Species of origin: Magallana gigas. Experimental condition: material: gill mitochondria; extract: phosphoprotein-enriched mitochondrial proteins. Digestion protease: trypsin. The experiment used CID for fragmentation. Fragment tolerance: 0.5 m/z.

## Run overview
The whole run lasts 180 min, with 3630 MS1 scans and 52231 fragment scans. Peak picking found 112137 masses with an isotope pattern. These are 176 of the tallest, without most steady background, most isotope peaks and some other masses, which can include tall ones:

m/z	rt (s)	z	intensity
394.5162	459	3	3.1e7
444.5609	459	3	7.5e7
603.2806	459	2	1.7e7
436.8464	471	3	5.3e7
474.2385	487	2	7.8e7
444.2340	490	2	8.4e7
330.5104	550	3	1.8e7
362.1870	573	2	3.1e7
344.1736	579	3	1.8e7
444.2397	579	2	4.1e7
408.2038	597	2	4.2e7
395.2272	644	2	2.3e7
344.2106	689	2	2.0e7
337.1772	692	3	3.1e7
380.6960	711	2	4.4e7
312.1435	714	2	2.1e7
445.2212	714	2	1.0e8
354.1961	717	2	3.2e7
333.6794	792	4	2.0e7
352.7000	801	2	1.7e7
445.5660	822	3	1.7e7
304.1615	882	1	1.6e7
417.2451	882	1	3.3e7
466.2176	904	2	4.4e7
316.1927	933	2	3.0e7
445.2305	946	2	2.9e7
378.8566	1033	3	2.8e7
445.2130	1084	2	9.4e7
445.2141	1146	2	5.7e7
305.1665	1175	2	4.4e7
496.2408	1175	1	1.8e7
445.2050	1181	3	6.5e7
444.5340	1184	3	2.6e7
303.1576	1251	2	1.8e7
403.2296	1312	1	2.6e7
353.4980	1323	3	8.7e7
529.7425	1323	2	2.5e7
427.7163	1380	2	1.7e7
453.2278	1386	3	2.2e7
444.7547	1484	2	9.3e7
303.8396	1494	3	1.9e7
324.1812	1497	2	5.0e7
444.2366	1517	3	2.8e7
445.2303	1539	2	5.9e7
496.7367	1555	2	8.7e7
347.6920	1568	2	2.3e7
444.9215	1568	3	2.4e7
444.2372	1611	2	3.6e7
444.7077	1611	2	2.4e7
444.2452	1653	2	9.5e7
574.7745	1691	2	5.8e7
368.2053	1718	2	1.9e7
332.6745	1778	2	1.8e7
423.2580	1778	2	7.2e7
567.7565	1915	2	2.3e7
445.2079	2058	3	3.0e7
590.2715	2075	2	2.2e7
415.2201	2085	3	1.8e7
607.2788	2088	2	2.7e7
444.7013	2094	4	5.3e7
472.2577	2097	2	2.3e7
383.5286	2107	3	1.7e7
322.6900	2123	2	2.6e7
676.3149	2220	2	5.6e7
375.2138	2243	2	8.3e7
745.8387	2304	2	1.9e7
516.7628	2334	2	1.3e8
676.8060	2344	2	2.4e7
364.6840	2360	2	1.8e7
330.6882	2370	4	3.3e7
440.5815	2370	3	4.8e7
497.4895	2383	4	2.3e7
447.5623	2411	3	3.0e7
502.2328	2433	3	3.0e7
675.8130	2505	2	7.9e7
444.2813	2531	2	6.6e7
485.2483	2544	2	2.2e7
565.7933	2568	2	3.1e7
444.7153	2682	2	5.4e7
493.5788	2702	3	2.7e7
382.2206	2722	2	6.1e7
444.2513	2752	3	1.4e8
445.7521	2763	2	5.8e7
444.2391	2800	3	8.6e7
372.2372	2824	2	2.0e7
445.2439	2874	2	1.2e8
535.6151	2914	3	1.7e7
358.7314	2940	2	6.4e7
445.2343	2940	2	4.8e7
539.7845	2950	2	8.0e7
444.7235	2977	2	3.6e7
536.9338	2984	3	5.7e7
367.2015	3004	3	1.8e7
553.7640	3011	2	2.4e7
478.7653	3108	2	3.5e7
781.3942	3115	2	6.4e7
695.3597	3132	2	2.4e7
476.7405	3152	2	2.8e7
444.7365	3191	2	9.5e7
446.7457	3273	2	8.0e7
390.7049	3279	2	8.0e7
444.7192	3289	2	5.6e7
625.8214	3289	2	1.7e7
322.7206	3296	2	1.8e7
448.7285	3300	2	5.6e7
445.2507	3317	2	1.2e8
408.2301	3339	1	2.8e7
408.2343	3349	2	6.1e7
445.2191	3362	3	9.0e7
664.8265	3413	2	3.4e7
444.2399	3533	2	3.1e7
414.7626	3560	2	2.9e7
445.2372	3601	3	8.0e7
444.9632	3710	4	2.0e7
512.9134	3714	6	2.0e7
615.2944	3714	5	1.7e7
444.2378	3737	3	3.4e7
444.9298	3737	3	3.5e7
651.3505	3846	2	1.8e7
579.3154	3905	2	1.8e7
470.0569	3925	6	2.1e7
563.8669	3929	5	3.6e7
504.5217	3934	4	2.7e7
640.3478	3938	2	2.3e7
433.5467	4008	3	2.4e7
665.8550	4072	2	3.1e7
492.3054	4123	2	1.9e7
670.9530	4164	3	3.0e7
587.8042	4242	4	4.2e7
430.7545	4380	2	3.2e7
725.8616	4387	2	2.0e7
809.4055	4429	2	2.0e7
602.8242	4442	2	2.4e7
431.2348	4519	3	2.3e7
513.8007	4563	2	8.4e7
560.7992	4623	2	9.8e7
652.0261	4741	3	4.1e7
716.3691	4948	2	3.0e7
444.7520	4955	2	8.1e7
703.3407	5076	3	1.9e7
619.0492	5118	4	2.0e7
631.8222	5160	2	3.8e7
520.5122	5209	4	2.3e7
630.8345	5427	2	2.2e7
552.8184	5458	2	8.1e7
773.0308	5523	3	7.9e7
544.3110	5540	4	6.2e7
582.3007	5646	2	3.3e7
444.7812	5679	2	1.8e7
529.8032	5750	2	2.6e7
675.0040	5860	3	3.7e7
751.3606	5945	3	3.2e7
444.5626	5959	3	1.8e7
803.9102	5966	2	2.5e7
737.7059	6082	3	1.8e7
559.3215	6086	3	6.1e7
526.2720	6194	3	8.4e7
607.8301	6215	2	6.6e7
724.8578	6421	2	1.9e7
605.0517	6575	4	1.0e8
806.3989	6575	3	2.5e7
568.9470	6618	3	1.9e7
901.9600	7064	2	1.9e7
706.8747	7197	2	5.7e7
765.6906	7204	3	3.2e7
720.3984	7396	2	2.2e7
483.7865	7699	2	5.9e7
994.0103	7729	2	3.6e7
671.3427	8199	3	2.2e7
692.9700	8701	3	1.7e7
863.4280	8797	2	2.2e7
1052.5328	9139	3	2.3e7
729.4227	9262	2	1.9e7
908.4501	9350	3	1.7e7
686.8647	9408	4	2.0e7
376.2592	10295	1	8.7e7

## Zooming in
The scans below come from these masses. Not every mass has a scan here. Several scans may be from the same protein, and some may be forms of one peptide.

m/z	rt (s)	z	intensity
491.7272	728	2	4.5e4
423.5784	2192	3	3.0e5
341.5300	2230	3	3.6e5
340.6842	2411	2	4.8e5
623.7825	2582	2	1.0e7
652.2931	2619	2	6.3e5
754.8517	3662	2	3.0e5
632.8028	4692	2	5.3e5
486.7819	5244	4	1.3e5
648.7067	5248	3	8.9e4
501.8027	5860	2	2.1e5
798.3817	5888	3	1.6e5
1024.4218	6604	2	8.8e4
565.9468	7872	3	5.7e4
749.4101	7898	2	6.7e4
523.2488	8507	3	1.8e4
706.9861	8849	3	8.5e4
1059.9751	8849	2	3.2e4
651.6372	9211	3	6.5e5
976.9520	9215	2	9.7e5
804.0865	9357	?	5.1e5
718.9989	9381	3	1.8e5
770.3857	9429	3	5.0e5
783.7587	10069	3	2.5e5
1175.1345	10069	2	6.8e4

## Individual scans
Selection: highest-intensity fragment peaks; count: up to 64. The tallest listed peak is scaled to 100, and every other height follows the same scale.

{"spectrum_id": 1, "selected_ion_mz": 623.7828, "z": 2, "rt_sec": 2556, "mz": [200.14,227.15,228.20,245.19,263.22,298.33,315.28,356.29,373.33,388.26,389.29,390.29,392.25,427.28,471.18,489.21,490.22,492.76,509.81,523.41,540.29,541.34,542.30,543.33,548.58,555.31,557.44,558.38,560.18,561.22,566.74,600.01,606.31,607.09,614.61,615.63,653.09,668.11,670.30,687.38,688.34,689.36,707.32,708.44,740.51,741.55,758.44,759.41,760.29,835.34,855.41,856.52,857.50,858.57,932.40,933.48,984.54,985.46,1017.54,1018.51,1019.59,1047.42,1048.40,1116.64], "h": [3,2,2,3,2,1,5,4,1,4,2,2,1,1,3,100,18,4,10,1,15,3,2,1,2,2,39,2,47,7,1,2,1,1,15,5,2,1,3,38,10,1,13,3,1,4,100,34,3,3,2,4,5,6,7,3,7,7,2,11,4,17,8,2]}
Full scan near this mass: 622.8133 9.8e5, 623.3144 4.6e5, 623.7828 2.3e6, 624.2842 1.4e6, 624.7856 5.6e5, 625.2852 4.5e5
Peak identities: b7 758.44 | y4 489.21 | y5 560.18 | b10++ 557.44 | b6 687.38 | b7 iso1 759.41 | y4 iso1 490.22 | y9 1047.42 | precursor-H2O++ 614.61 | b5 540.29 | y6 707.32 | b6 iso1 688.34 | y9 iso1 1048.40 | y5 iso1 561.22 | b9 984.54 | y8 932.40 | b3 315.28 | b2 200.14 | y8 iso1 933.48 | y4-H2O 471.18 | b5 iso1 541.34 | b6-NH3 670.30 | y2-H2O 245.19 | y7 835.34 | y6 iso1 708.44 | y2 263.22 | b8 855.41
Top hit: AKDPQFAPEED
Assignment confidence: 99%

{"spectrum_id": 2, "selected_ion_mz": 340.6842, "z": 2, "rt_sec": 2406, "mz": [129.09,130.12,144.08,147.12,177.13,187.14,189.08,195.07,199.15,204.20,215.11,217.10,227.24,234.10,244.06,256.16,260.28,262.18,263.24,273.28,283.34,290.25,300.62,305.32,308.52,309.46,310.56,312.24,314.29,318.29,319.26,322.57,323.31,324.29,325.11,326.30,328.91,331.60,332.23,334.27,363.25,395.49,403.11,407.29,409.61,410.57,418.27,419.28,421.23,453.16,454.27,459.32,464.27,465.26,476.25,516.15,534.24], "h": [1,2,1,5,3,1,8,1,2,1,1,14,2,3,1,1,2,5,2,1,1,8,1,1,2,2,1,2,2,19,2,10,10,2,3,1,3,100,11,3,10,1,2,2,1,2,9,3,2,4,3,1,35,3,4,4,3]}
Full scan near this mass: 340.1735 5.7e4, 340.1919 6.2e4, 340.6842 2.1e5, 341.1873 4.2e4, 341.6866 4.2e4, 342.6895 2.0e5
Peak identities: none made
Top hit: not identified

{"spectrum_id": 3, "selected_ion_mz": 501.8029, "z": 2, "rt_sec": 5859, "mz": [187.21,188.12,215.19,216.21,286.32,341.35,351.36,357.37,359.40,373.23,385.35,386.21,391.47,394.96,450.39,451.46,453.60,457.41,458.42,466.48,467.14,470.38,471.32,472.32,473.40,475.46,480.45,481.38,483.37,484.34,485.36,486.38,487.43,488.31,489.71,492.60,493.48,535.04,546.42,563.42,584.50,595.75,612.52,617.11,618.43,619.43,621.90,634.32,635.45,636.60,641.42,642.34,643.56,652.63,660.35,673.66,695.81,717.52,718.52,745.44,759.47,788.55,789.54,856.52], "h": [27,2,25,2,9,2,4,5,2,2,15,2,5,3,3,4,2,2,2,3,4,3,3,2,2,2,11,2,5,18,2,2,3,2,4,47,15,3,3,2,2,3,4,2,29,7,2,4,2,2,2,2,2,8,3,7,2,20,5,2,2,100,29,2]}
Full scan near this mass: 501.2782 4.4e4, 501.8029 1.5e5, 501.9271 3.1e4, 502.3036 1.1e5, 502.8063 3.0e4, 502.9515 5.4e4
Peak identities: y7 788.55 | precursor-H2O++ 492.60 | y5 618.43 | y7 iso1 789.54 | a2 187.21 | b2 215.19 | y6 717.52 | b4 385.35 | b5-H2O 480.45 | b3 286.32 | y5 iso1 619.43 | y6 iso1 718.52 | a4 357.37 | y3 391.47 | b6 612.52 | y8++ 451.46 | a5 470.38 | y7++ 394.96 | y3-H2O 373.23 | b5-H2O iso1 481.38 | b4 iso1 386.21
Top hit: TLAVLNPFK
Assignment confidence: 99%

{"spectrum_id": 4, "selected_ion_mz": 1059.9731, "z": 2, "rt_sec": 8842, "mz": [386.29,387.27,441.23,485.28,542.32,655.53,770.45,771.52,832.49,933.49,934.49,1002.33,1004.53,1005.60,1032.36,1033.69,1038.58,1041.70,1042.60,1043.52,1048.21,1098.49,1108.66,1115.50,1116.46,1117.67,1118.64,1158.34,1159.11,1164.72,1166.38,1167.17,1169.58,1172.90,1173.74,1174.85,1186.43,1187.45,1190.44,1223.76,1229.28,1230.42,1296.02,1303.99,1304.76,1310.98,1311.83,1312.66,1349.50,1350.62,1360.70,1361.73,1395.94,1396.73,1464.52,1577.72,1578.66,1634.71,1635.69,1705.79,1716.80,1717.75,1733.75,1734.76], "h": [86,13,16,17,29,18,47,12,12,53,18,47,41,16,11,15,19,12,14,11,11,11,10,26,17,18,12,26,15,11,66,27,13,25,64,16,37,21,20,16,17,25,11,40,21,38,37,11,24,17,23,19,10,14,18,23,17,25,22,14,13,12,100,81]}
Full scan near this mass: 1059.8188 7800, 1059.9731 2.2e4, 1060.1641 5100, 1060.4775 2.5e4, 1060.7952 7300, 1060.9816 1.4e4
Peak identities: b14 1733.75 | y3 386.29 | b14 iso1 1734.76 | y8 933.49 | b7 1002.33 | y7 770.45 | y9 1004.53 | b9 1186.43 | y5 542.32 | b8 1115.50 | b13 1634.71 | b10 1349.50 | y12 1360.70 | b12 1577.72 | b13 iso1 1635.69 | b9 iso1 1187.45 | y12 iso1 1361.73 | y6 655.53 | b11 1464.52 | y10 1117.67 | y8 iso1 934.49 | b8 iso1 1116.46 | y4 485.28 | b10 iso1 1350.62 | b12 iso1 1578.66 | y9 iso1 1005.60 | a14 1705.79 | b14-NH3 1716.80 | y3 iso1 387.27 | y7 iso1 771.52 | y10 iso1 1118.64 | b8-NH3 1098.49
Top hit: [+57.0215]-YYDEMNELAYDLGVPNR
Assignment confidence: 70%

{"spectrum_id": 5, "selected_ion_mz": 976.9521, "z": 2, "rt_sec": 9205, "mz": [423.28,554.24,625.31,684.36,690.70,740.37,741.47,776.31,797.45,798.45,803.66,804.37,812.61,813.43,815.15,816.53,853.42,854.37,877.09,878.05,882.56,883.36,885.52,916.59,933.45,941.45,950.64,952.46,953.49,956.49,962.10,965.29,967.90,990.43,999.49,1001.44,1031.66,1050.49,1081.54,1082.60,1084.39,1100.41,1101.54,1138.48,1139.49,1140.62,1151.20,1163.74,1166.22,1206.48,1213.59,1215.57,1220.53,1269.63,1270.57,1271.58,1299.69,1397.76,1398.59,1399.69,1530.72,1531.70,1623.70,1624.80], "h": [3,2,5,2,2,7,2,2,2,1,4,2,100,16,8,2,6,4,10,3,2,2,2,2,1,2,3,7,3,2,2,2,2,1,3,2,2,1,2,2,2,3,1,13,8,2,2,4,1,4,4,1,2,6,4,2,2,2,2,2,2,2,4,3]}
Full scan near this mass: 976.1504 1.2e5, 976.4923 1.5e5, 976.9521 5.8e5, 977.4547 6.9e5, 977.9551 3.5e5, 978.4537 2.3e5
Peak identities: y14++ 812.61 | y10 1138.48 | y15++ 877.09 | y10 iso1 1139.49 | y8 952.46 | y6 740.37 | y11 1269.63 | y7 853.42 | y5 625.31 | y11 iso1 1270.57 | y14 1623.70 | b11 1213.59 | b10 1100.41 | y14 iso1 1624.80 | y8 iso1 953.49 | y3 423.28 | b9 1001.44 | b10-H2O 1082.60 | y6 iso1 741.47 | b6 684.36 | b14 1530.72 | y4 554.24 | b14 iso1 1531.70 | b13 1399.69 | b10 iso1 1101.54
Top hit: SLEPEQMGEVLDAMFEK
Assignment confidence: 99%

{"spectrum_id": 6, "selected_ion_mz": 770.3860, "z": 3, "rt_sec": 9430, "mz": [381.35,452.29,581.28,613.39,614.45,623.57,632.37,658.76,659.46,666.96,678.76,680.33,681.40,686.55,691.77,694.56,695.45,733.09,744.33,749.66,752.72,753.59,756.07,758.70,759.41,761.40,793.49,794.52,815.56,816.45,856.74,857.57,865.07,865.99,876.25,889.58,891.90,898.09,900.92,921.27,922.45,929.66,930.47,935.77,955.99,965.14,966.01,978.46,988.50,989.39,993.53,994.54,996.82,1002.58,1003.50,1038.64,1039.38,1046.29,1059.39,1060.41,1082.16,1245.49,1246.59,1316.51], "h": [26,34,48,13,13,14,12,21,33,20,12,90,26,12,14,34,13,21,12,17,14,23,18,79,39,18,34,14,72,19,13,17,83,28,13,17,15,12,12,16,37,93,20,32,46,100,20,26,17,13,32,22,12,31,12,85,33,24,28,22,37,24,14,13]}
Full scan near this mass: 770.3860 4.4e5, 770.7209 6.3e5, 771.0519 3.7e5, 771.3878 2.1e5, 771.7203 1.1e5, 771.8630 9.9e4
Peak identities: b18++ 965.14 | b17++ 929.66 | y6 680.33 | b19++ 1038.64 | b16++ 865.07 | b14++ 758.70 | b15++ 815.56 | y5 581.28 | b18-H2O++ 955.99 | y8 922.45 | b20++ 1082.16 | b13++ 694.56 | y7 793.49 | y4 452.29 | y9 993.53 | y18++ 1002.58 | b10 1059.39 | y3 or b7++ 381.35 | y6 iso1 681.40 | y19++ 1046.29 | b11 1245.49 | b10 iso1 1060.41 | y9 iso1 994.54 | b12++ 658.76 | b7 761.40 | b9 988.50 | b11 iso1 1246.59 | y7 iso1 794.52 | b11++ 623.57 | b12 1316.51 | b11-H2O++ 614.45 | b9 iso1 989.39 | b6 632.37 | b7-NH3 744.33
Top hit: AFSPTQEQVAWAAELVEAFSK
Assignment confidence: 99%

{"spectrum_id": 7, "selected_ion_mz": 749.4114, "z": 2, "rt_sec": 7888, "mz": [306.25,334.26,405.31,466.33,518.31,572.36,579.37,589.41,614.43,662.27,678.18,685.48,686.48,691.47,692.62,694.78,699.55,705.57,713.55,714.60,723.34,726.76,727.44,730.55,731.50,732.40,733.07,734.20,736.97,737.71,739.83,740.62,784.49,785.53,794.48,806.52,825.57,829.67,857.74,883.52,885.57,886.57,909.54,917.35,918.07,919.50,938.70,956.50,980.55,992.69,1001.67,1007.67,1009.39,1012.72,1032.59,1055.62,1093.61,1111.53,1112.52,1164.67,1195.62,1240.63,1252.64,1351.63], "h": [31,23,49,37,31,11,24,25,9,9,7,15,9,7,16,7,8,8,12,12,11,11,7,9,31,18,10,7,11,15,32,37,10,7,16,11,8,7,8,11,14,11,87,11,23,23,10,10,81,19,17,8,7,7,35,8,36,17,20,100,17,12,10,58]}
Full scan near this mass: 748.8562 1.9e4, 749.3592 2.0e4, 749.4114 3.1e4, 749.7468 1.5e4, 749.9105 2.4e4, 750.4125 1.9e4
Peak identities: y11 1164.67 | y8 909.54 | y9 980.55 | b12 1351.63 | b3 405.31 | y4 466.33 | precursor-H2O++ 740.62 | y10 1093.61 | b9 1032.59 | a2 306.25 | b4 518.31 | b5 589.41 | y5 579.37 | b2 334.26 | b8 919.50 | b10 1195.62 | b5-NH3 572.36 | b7 806.52 | b11 1252.64
Top hit: [+57.0215]-YIALAC[+57.0215]GLIYGVK
Assignment confidence: 75%

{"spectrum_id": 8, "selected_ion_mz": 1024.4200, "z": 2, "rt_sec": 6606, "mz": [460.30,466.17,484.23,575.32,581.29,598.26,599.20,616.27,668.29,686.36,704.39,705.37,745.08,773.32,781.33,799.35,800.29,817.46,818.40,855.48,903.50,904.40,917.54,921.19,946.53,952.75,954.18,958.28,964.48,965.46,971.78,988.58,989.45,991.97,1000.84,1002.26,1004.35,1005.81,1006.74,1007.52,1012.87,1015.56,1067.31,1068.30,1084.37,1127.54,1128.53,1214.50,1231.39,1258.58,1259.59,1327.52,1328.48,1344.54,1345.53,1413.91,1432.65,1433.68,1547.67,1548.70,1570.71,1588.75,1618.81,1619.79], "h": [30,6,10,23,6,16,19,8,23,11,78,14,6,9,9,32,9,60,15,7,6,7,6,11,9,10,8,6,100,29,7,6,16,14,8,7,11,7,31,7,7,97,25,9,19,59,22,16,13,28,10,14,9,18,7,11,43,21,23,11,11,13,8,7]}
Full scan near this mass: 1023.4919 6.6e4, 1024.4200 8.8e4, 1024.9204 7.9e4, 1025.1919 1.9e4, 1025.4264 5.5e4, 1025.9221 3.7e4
Peak identities: y8 964.48 | precursor-H2O++ 1015.56 | y6 704.39 | y7 817.46 | y9 1127.54 | y11 1432.65 | y4 460.30 | y8 iso1 965.46 | y10 1258.58 | b9-NH3 1067.31 | y12 1547.67 | y5 575.32 | y9 iso1 1128.53 | y11 iso1 1433.68 | b6-NH3 599.20 | b9 1084.37 | b11 1344.54 | b6-H2O 598.26 | b10-NH3 1214.50 | y7 iso1 818.40 | b11-NH3 1327.52 | y6 iso1 705.37 | b13 1588.75 | b10 1231.39 | b8 921.19 | y12 iso1 1548.70 | y6-H2O 686.36 | b5-NH3 484.23 | y10 iso1 1259.59 | b7-NH3 773.32 | b11-NH3 iso1 1328.48 | y8-H2O 946.53 | b9-NH3 iso1 1068.30 | y13 1618.81 | b6 616.27 | b8-NH3 904.40 | b11 iso1 1345.53 | y13 iso1 1619.79
Top hit: QGDEADC[+71.0371]MYFIEDGEVR
Assignment confidence: 90%

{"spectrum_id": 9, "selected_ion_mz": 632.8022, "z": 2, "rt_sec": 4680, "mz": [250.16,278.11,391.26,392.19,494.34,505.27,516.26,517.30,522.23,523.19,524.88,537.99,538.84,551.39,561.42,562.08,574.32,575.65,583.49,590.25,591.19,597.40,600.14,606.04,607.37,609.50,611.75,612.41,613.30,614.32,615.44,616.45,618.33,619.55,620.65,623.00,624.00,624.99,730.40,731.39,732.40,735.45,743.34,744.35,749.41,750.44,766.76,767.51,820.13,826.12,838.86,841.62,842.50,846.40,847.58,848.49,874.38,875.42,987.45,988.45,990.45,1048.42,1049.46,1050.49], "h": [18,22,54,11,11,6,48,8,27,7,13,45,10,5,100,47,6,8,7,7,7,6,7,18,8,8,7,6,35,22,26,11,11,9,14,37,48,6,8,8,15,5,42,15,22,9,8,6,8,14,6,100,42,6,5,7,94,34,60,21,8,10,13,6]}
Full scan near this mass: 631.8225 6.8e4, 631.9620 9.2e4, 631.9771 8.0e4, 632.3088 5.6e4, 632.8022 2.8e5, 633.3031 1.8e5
Peak identities: y7 874.38 | y8 987.45 | b3 391.26 | precursor-H2O++ 624.00 | y4 516.26 | y6 743.34 | y5-NH3 613.30 | y7 iso1 875.42 | b4 522.23 | b2 278.11 | b6 749.41 | y8 iso1 988.45 | a2 250.16 | b6-NH3 732.40 | y6 iso1 744.35 | b3 iso1 392.19 | y8++ or a4 494.34 | b5-NH3 618.33 | b6 iso1 750.44 | b6-H2O 731.39 | a5 607.37 | y4 iso1 517.30 | b4 iso1 523.19 | b4-NH3 505.27 | y5-H2O 612.41 | b7 846.40
Top hit: NYIMLNPEDR
Assignment confidence: 99%

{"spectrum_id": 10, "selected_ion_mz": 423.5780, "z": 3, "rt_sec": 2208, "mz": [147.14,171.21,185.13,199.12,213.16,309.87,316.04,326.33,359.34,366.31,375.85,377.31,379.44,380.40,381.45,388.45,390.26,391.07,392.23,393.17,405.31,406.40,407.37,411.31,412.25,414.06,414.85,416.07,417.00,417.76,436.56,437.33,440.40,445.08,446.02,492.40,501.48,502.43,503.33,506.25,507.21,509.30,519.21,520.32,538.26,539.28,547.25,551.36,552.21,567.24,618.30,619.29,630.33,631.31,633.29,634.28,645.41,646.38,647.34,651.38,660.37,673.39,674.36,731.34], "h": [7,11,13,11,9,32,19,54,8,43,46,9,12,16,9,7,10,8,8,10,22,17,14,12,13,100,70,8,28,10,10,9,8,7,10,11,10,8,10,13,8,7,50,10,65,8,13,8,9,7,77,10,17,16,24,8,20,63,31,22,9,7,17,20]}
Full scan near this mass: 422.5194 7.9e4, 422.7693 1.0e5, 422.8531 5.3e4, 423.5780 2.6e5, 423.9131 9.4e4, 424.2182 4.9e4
Peak identities: y5 618.30 | b6 538.26 | b7++ 326.33 | y4 519.21 | b8++ 375.85 | y6++ 366.31 | y5++ 309.87 | b7 651.38 | y6 731.34 | y3 390.26 | y5 iso1 619.29 | b5++ 213.16 | b6 iso1 539.28 | b9++ 440.40 | y1 147.14
Top hit: KGAPAILVENEK
Assignment confidence: 99%

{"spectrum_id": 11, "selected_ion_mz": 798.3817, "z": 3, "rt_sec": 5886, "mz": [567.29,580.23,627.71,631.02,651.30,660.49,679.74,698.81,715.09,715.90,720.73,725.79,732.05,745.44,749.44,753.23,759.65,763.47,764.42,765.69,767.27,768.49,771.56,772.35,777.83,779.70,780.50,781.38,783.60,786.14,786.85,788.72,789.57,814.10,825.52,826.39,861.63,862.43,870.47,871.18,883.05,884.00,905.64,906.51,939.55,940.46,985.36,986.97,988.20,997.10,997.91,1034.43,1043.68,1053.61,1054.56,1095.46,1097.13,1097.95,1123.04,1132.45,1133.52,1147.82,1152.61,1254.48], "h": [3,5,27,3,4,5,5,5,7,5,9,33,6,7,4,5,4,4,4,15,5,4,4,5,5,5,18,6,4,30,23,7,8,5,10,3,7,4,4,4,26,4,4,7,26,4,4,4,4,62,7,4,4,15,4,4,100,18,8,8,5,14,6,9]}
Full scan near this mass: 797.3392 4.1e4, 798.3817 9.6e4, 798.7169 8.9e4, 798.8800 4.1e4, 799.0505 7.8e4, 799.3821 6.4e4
Peak identities: y20++ 1097.13 | y18++ 997.10 | y20-H2O+++ 725.79 | y17++ 939.55 | y16++ 883.05 | y21+++ 765.69 | y19++ 1053.61 | y21++ 1147.82 | y15++ 825.52 | y14++ 745.44 | y12++ 660.49
Top hit: VTSLDLDC[+57.0215]AVLDC[+57.0215]EDGVAANKK
Assignment confidence: 90%

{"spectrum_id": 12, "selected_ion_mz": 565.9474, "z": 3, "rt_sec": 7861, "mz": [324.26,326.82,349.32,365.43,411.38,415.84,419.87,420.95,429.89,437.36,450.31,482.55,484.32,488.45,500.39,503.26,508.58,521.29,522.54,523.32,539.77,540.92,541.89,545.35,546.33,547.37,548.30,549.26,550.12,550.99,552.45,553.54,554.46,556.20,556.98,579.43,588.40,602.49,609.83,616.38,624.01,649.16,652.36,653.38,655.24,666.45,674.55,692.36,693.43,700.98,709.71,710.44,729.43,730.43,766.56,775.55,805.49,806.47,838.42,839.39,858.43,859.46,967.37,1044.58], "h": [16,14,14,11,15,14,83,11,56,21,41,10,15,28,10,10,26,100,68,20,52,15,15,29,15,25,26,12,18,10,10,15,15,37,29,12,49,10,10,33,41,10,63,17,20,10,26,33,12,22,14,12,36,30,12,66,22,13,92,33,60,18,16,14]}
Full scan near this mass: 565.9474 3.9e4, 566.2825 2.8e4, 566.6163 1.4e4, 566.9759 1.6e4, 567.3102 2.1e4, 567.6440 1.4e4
Peak identities: y5 521.29 | y7 838.42 | y7++ 419.87 | b13++ 775.55 | y6 652.36 | b7 858.43 | b7++ 429.89 | b9++ 588.40 | y4 450.31 | b10++ 624.01 | b6 729.43 | y7 iso1 839.39 | b5 616.38 | b11++ 674.55 | b12-H2O++ 700.98 | b7 iso1 859.46 | y6 iso1 653.38 | y8 967.37 | y8++ 484.32 | y3 349.32 | b8 1044.58 | y6++ 326.82 | b9-H2O++ 579.43 | b13-H2O++ 766.56 | b6++ 365.43 | y5-H2O 503.26
Top hit: KMLDQLEWMATAMK
Assignment confidence: 99%

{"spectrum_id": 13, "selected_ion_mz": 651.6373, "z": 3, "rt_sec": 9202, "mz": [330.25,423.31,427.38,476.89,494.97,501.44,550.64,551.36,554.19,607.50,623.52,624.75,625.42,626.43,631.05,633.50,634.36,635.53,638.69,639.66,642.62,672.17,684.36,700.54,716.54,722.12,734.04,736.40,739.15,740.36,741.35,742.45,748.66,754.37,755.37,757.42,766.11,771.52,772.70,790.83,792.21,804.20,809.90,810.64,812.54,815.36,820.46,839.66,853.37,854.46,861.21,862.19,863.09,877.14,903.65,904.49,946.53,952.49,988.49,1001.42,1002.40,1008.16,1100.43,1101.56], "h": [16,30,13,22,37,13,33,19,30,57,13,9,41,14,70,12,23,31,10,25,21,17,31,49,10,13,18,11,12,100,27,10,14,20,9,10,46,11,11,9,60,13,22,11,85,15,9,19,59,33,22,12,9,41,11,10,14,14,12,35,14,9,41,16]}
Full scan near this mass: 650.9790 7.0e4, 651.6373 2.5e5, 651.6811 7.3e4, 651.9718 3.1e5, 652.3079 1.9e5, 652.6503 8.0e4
The same neutral mass as scan 5, in a different charge state and at about the same time. Shared peaks include that scan's y3, y4, y5, y6, y7, y8, y14++ and y15++.
Peak identities: y6 740.36 | y14++ 812.54 | y7 853.37 | b11++ 607.50 | b13++ 700.54 | b14++ 766.11 | y15++ 877.14 | y5 625.42 | b10 1100.43 | b9 1001.42 | y7 iso1 854.46 | b10++ 550.64 | b6 684.36 | y11++ 635.53 | y4 554.19 | y3 423.31 | y6 iso1 741.35 | y8++ 476.89 | b15++ 839.66 | b3 330.25 | b10 iso1 1101.56 | b7 815.36 | b9 iso1 1002.40 | y8 952.49 | y5 iso1 626.43 | b4 or y7++ 427.38 | b9++ 501.44
Top hit: SLEPEQMGEVLDAMFEK
Assignment confidence: 99%

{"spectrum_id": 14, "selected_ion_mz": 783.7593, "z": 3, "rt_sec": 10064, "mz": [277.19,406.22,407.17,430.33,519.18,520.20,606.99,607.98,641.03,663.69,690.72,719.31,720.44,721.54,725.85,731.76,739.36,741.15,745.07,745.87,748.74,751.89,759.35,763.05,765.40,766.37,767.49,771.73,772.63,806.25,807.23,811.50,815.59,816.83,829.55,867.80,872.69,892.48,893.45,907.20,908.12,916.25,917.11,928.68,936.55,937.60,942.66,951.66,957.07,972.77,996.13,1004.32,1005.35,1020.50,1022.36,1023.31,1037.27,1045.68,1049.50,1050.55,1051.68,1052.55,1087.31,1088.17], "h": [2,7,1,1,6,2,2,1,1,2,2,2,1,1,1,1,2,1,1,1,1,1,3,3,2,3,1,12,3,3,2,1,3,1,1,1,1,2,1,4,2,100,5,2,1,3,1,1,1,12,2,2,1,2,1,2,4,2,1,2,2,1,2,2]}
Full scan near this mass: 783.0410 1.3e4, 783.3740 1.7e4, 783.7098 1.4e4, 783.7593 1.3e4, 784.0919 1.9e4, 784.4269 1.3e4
Peak identities: y17++ 916.25 | y18++ 972.77 | b3 406.22 | b4 519.18 | y17-H2O++ 907.20 | y7-H2O 759.35 | b18++ 996.13 | b2 277.19 | b4 iso1 520.20 | b3 iso1 407.17
Top hit: [+42.0106]-SFEIPTGLTDLLQDFTVAVLK
Assignment confidence: 90%

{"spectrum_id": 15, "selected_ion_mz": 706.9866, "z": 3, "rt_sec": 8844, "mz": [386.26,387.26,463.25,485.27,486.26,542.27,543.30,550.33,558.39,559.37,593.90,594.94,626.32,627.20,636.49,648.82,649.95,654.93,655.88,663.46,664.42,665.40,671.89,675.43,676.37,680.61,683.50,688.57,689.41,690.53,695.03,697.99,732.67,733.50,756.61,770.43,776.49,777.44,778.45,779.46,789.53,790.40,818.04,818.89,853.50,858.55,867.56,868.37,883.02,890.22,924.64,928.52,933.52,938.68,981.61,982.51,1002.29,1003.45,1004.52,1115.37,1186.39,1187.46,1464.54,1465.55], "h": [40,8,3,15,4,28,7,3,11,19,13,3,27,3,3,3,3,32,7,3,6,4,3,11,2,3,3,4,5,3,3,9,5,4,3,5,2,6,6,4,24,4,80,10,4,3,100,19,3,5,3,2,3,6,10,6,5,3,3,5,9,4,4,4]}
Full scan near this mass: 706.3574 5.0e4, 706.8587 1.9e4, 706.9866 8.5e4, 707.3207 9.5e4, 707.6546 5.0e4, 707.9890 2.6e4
Peak identities: b14++ 867.56 | b13++ 818.04 | y3 386.26 | y5 542.27 | b12++ 789.53 | y10++ 559.37 | y4 485.27 | b9++ 593.90 | b8++ 558.39 | b10++ 675.43 | b9 1186.39 | y3 iso1 387.26 | y5 iso1 543.30 | y7 770.43 | b7 1002.29 | b8 1115.37 | b9 iso1 1187.46 | y4 iso1 486.26 | b11 1464.54 | b11 iso1 1465.55 | y8 933.52 | b7 iso1 1003.45
Top hit: [+57.0215]-YYDEMNELAYDLGVPNR
Assignment confidence: 55%

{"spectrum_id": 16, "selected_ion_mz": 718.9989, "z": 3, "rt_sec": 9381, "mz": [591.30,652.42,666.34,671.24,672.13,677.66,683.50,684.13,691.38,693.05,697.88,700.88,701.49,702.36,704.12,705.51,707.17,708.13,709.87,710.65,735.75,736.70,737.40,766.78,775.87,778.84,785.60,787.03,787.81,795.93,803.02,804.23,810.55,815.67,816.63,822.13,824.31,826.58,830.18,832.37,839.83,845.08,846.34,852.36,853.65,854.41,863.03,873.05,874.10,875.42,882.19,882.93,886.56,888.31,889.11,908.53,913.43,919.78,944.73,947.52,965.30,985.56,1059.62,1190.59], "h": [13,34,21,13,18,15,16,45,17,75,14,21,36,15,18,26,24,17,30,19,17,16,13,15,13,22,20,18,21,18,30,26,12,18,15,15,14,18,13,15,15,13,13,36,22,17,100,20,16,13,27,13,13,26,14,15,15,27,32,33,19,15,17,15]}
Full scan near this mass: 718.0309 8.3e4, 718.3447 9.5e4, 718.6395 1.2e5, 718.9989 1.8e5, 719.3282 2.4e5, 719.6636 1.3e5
Peak identities: y16++ 863.03 | y8 852.36 | b12++ 652.42 | b18++ 947.52 | b15++ 803.02 | b13++ 709.87 | y17++ 919.78 | b17++ 882.19 | y6 666.34 | y9 965.30 | y12++ 672.13 | b10 1059.62 | b11 1190.59 | y7 737.40
Top hit: DAMLPLGDVFMIDADSAMDK
Assignment confidence: 90%

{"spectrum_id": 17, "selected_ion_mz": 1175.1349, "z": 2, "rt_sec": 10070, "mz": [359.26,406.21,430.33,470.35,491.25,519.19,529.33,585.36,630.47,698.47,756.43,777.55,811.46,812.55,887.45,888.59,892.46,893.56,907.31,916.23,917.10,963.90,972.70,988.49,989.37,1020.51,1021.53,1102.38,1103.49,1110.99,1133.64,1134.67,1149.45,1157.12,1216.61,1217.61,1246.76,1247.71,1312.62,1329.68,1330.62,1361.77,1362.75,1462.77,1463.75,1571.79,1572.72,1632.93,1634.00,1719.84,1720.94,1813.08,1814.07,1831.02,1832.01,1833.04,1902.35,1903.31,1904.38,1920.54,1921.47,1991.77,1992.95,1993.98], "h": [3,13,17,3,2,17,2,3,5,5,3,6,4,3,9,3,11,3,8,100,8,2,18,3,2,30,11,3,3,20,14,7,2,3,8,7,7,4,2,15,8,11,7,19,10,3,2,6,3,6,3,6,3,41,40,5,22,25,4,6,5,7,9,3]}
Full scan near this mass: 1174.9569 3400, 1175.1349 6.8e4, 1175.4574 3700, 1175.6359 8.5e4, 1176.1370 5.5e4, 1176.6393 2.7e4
The same neutral mass as scan 14, at another charge and at about the same time. Recurring here: that scan's b3, b4, y17++ and y18++.
Peak identities: y17++ 916.23 | y17 1831.02 | y17 iso1 1832.01 | y9 1020.51 | y20++ 1110.99 | y13 1462.77 | y18++ 972.70 | y4 430.33 | b4 519.19 | b12 1329.68 | y10 1133.64 | b3 406.21 | y8 892.46 | y9 iso1 1021.53 | y12 1361.77 | y13 iso1 1463.75 | b8 887.45 | b12 iso1 1330.62 | b11 1216.61 | y12 iso1 1362.75 | y11 1246.76 | y10 iso1 1134.67 | b11 iso1 1217.61 | y17-H2O 1813.08 | b15 1719.84 | y15 1632.93 | y7 777.55 | y6 630.47 | y11 iso1 1247.71 | b7-H2O 756.43 | y15 iso1 1634.00 | y3 359.26 | b8 iso1 888.59 | b9 988.49 | b15 iso1 1720.94 | y8 iso1 893.56 | b10 1103.49 | y5 529.33 | a4 491.25 | b12-NH3 1312.62 | b9 iso1 989.37
Top hit: [+42.0106]-SFEIPTGLTDLLQDFTVAVLK
Assignment confidence: 99%

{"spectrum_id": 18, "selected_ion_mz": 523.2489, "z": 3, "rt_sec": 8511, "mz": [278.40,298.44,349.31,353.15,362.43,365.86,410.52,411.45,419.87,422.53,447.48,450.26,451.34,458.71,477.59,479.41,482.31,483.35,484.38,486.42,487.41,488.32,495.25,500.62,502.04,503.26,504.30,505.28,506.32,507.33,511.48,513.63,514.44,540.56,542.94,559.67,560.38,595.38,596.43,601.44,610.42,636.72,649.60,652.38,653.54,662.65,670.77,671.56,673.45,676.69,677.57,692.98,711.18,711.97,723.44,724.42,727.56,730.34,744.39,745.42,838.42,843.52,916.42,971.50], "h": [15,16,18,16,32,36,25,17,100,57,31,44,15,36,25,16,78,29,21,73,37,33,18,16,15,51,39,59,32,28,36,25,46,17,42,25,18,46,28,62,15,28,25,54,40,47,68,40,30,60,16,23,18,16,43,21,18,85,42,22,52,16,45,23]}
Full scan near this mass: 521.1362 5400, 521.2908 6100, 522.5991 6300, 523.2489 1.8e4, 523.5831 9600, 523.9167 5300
Compared with scan 12, the neutral mass is about 128.10 Da lighter. Recurring here: that scan's y3, y4, y6, y7 and y7++. Moved by the same mass, divided by the ion's charge: that scan's b7 to 730.34 (b6 here), b7++ to 365.86 (b6++ here), b8 to 916.42 (b7 here), b11++ to 610.42 (b10++ here).
Peak identities: y7++ 419.87 | b6 730.34 | b10-H2O++ or b5 601.44 | y6 652.38 | y7 838.42 | y11++ 662.65 | b7 916.42 | y4 450.26 | b6++ 365.86 | b7++ 458.71 | y3 349.31 | b10++ 610.42 | y4 iso1 451.34
Top hit: MLDQLEWMATAMK
Assignment confidence: 99%

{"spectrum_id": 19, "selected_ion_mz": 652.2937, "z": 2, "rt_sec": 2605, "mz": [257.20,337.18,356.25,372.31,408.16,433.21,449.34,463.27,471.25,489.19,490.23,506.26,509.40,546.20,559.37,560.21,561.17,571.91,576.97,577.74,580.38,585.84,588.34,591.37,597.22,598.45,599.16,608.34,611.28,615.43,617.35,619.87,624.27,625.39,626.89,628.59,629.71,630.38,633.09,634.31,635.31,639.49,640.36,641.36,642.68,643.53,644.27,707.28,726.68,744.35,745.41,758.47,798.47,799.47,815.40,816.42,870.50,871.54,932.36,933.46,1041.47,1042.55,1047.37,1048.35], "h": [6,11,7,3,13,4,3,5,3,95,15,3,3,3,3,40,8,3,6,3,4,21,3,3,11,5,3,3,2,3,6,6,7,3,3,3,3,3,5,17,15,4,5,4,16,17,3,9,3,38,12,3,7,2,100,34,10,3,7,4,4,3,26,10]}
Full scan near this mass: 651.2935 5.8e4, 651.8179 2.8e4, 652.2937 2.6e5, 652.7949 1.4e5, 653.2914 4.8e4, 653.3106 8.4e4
Against scan 1, the neutral mass is about 57.02 Da heavier. Recurring here: scan 1's y4, y5, y6, y8 and y9. Shifted by that mass: scan 1's b2 to 257.20, b3 to 372.31, b5 to 597.22, b6 to 744.35, b7 to 815.40.
Peak identities: b7 815.40 | y4 489.19 | y5 560.21 | b6 744.35 | b7 iso1 816.42 | y9 1047.37 | b10++ 585.84 | precursor-H2O++ 643.53 | y4 iso1 490.23 | b7++ 408.16 | b6 iso1 745.41 | b5 597.22 | y9 iso1 1048.35 | y6 707.28 | y5 iso1 561.17 | y8 932.36 | b2 257.20 | y8 iso1 933.46 | b9 1041.47 | b3 372.31 | b9 iso1 1042.55 | y4-H2O 471.25
Top hit: [+57.0215]-AKDPQFAPEED
Assignment confidence: 80%

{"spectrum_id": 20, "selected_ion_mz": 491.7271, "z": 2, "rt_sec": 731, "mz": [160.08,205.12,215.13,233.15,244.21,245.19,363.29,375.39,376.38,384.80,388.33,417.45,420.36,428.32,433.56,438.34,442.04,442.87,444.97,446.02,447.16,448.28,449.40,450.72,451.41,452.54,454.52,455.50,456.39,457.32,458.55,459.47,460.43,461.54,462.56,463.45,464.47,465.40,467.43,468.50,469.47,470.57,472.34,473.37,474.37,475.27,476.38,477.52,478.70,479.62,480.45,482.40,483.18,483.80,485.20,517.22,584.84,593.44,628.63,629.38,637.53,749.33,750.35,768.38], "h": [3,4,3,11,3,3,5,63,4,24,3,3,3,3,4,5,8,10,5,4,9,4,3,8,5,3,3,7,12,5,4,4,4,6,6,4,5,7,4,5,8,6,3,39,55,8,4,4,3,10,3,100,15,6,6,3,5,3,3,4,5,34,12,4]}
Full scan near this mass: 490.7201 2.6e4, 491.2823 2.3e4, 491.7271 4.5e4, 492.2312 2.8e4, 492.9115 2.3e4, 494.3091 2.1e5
Peak identities: none made
Top hit: none found

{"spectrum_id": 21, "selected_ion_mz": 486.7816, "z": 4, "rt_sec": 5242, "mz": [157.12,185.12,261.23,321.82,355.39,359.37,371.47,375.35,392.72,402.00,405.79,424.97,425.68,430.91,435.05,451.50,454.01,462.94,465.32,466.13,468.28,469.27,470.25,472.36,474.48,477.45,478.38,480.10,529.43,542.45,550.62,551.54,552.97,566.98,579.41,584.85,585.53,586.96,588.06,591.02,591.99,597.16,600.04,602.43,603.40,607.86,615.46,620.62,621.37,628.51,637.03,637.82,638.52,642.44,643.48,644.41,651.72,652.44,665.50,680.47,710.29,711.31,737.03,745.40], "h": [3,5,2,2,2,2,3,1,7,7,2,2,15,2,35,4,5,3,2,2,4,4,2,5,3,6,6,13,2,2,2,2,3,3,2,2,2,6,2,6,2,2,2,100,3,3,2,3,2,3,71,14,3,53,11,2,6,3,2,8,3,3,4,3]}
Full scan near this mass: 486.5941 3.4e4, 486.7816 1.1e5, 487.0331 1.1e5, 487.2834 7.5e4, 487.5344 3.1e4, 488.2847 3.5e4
Peak identities: b11++ 602.43 | y6 642.44 | b12+++ 435.05 | y6 iso1 643.48 | b13++ 680.47 | y4 472.36 | b14++ 737.03 | y5 585.53
Top hit: VPVYEHHAGNVVGLLLVK
Assignment confidence: 99%

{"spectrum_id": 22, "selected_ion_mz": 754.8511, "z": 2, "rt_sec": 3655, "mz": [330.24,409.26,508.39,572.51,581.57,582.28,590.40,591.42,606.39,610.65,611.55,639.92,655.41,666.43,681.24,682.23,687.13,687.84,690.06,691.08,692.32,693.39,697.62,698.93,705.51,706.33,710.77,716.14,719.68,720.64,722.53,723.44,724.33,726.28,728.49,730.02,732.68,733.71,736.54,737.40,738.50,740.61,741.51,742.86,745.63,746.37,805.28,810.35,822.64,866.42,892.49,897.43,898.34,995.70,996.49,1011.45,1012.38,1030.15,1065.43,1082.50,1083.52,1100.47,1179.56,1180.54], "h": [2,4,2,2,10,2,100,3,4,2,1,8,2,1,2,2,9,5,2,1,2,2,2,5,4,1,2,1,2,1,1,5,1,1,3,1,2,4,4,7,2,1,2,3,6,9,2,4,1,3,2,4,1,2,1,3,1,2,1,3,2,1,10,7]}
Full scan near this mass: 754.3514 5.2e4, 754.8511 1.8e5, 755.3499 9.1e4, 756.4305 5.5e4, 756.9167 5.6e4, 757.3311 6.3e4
Peak identities: y12++ 590.40 | y12-H2O++ 581.57 | y12 1179.56 | y13++ 639.92 | y12 iso1 1180.54 | y7 723.44 | y9 897.43 | y8 810.35 | y10 1011.45 | y7 iso1 724.33 | y10 iso1 1012.38 | y9 iso1 898.34
Top hit: DDVPANSSGGTVFSR
Assignment confidence: 99%

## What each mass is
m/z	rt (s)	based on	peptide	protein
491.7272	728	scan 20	unlabelled	-
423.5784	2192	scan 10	KGAPAILVENEK	FMN_red domain-containing protein (K1PHZ2)
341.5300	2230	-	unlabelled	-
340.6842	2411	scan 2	unlabelled	-
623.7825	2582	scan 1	AKDPQFAPEED	ATP synthase F(0) complex subunit e, mitochondrial (K1REP0)
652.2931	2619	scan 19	[+57.0215]-AKDPQFAPEED (uncertain)	ATP synthase F(0) complex subunit e, mitochondrial (K1REP0), if the peptide is right
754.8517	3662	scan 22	DDVPANSSGGTVFSR	Trimeric intracellular cation channel type B (K1QVR4)
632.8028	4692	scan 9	NYIMLNPEDR	Uncharacterized protein (A0A8W8J976)
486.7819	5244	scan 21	VPVYEHHAGNVVGLLLVK	Uncharacterized protein (A0A8W8J976)
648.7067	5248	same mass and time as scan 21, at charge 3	VPVYEHHAGNVVGLLLVK	Uncharacterized protein (A0A8W8J976)
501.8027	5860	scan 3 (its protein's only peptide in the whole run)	TLAVLNPFK	Protein YIPF (A0A8W8L2Y0) (rests on one peptide)
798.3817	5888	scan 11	VTSLDLDC[+57.0215]AVLDC[+57.0215]EDGVAANKK	Citramalyl-CoA lyase, mitochondrial (K1Q0S7)
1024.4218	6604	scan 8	QGDEADC[+71.0371]MYFIEDGEVR	cAMP-dependent protein kinase type II regulatory subunit (A0A8W8LJR9)
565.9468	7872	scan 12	KMLDQLEWMATAMK	FMN_red domain-containing protein (K1PHZ2)
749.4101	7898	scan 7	[+57.0215]-YIALAC[+57.0215]GLIYGVK (uncertain)	ATP synthase F(0) complex subunit e, mitochondrial (K1REP0), if the peptide is right
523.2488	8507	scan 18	MLDQLEWMATAMK	FMN_red domain-containing protein (K1PHZ2)
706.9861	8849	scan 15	[+57.0215]-YYDEMNELAYDLGVPNR (uncertain)	ATP synthase F(0) complex subunit e, mitochondrial (K1REP0), if the peptide is right
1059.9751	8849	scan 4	[+57.0215]-YYDEMNELAYDLGVPNR (uncertain)	ATP synthase F(0) complex subunit e, mitochondrial (K1REP0), if the peptide is right
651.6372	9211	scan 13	SLEPEQMGEVLDAMFEK	cAMP-dependent protein kinase type II regulatory subunit (A0A8W8LJR9)
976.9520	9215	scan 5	SLEPEQMGEVLDAMFEK	cAMP-dependent protein kinase type II regulatory subunit (A0A8W8LJR9)
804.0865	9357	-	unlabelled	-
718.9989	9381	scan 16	DAMLPLGDVFMIDADSAMDK	Uncharacterized protein (A0A8W8J976)
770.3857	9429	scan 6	AFSPTQEQVAWAAELVEAFSK	Citramalyl-CoA lyase, mitochondrial (K1Q0S7)
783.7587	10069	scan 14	[+42.0106]-SFEIPTGLTDLLQDFTVAVLK	cAMP-dependent protein kinase type II regulatory subunit (A0A8W8LJR9)
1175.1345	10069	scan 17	[+42.0106]-SFEIPTGLTDLLQDFTVAVLK	cAMP-dependent protein kinase type II regulatory subunit (A0A8W8LJR9)

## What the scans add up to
- Scans 5, 8, 13, 14 and 17: 3 peptides of cAMP-dependent protein kinase type II regulatory subunit (A0A8W8LJR9, Magallana gigas). These scans cover residues 2-22, 134-150 and 279-295 of its 393 residues.
- Scans 6 and 11: 2 peptides of Citramalyl-CoA lyase, mitochondrial (CGI_10013789, K1Q0S7, Magallana gigas). These scans cover residues 57-78 and 279-299 of its 338 residues.
- Scans 9, 16 and 21: 3 peptides of Uncharacterized protein (A0A8W8J976, Magallana gigas). These scans cover residues 240-259 and 273-300 of its 489 residues.
- Scans 10, 12 and 18: 3 peptides of FMN_red domain-containing protein (CGI_10012025, K1PHZ2, Magallana gigas). These scans cover residues 65-76 and 177-190 of its 200 residues.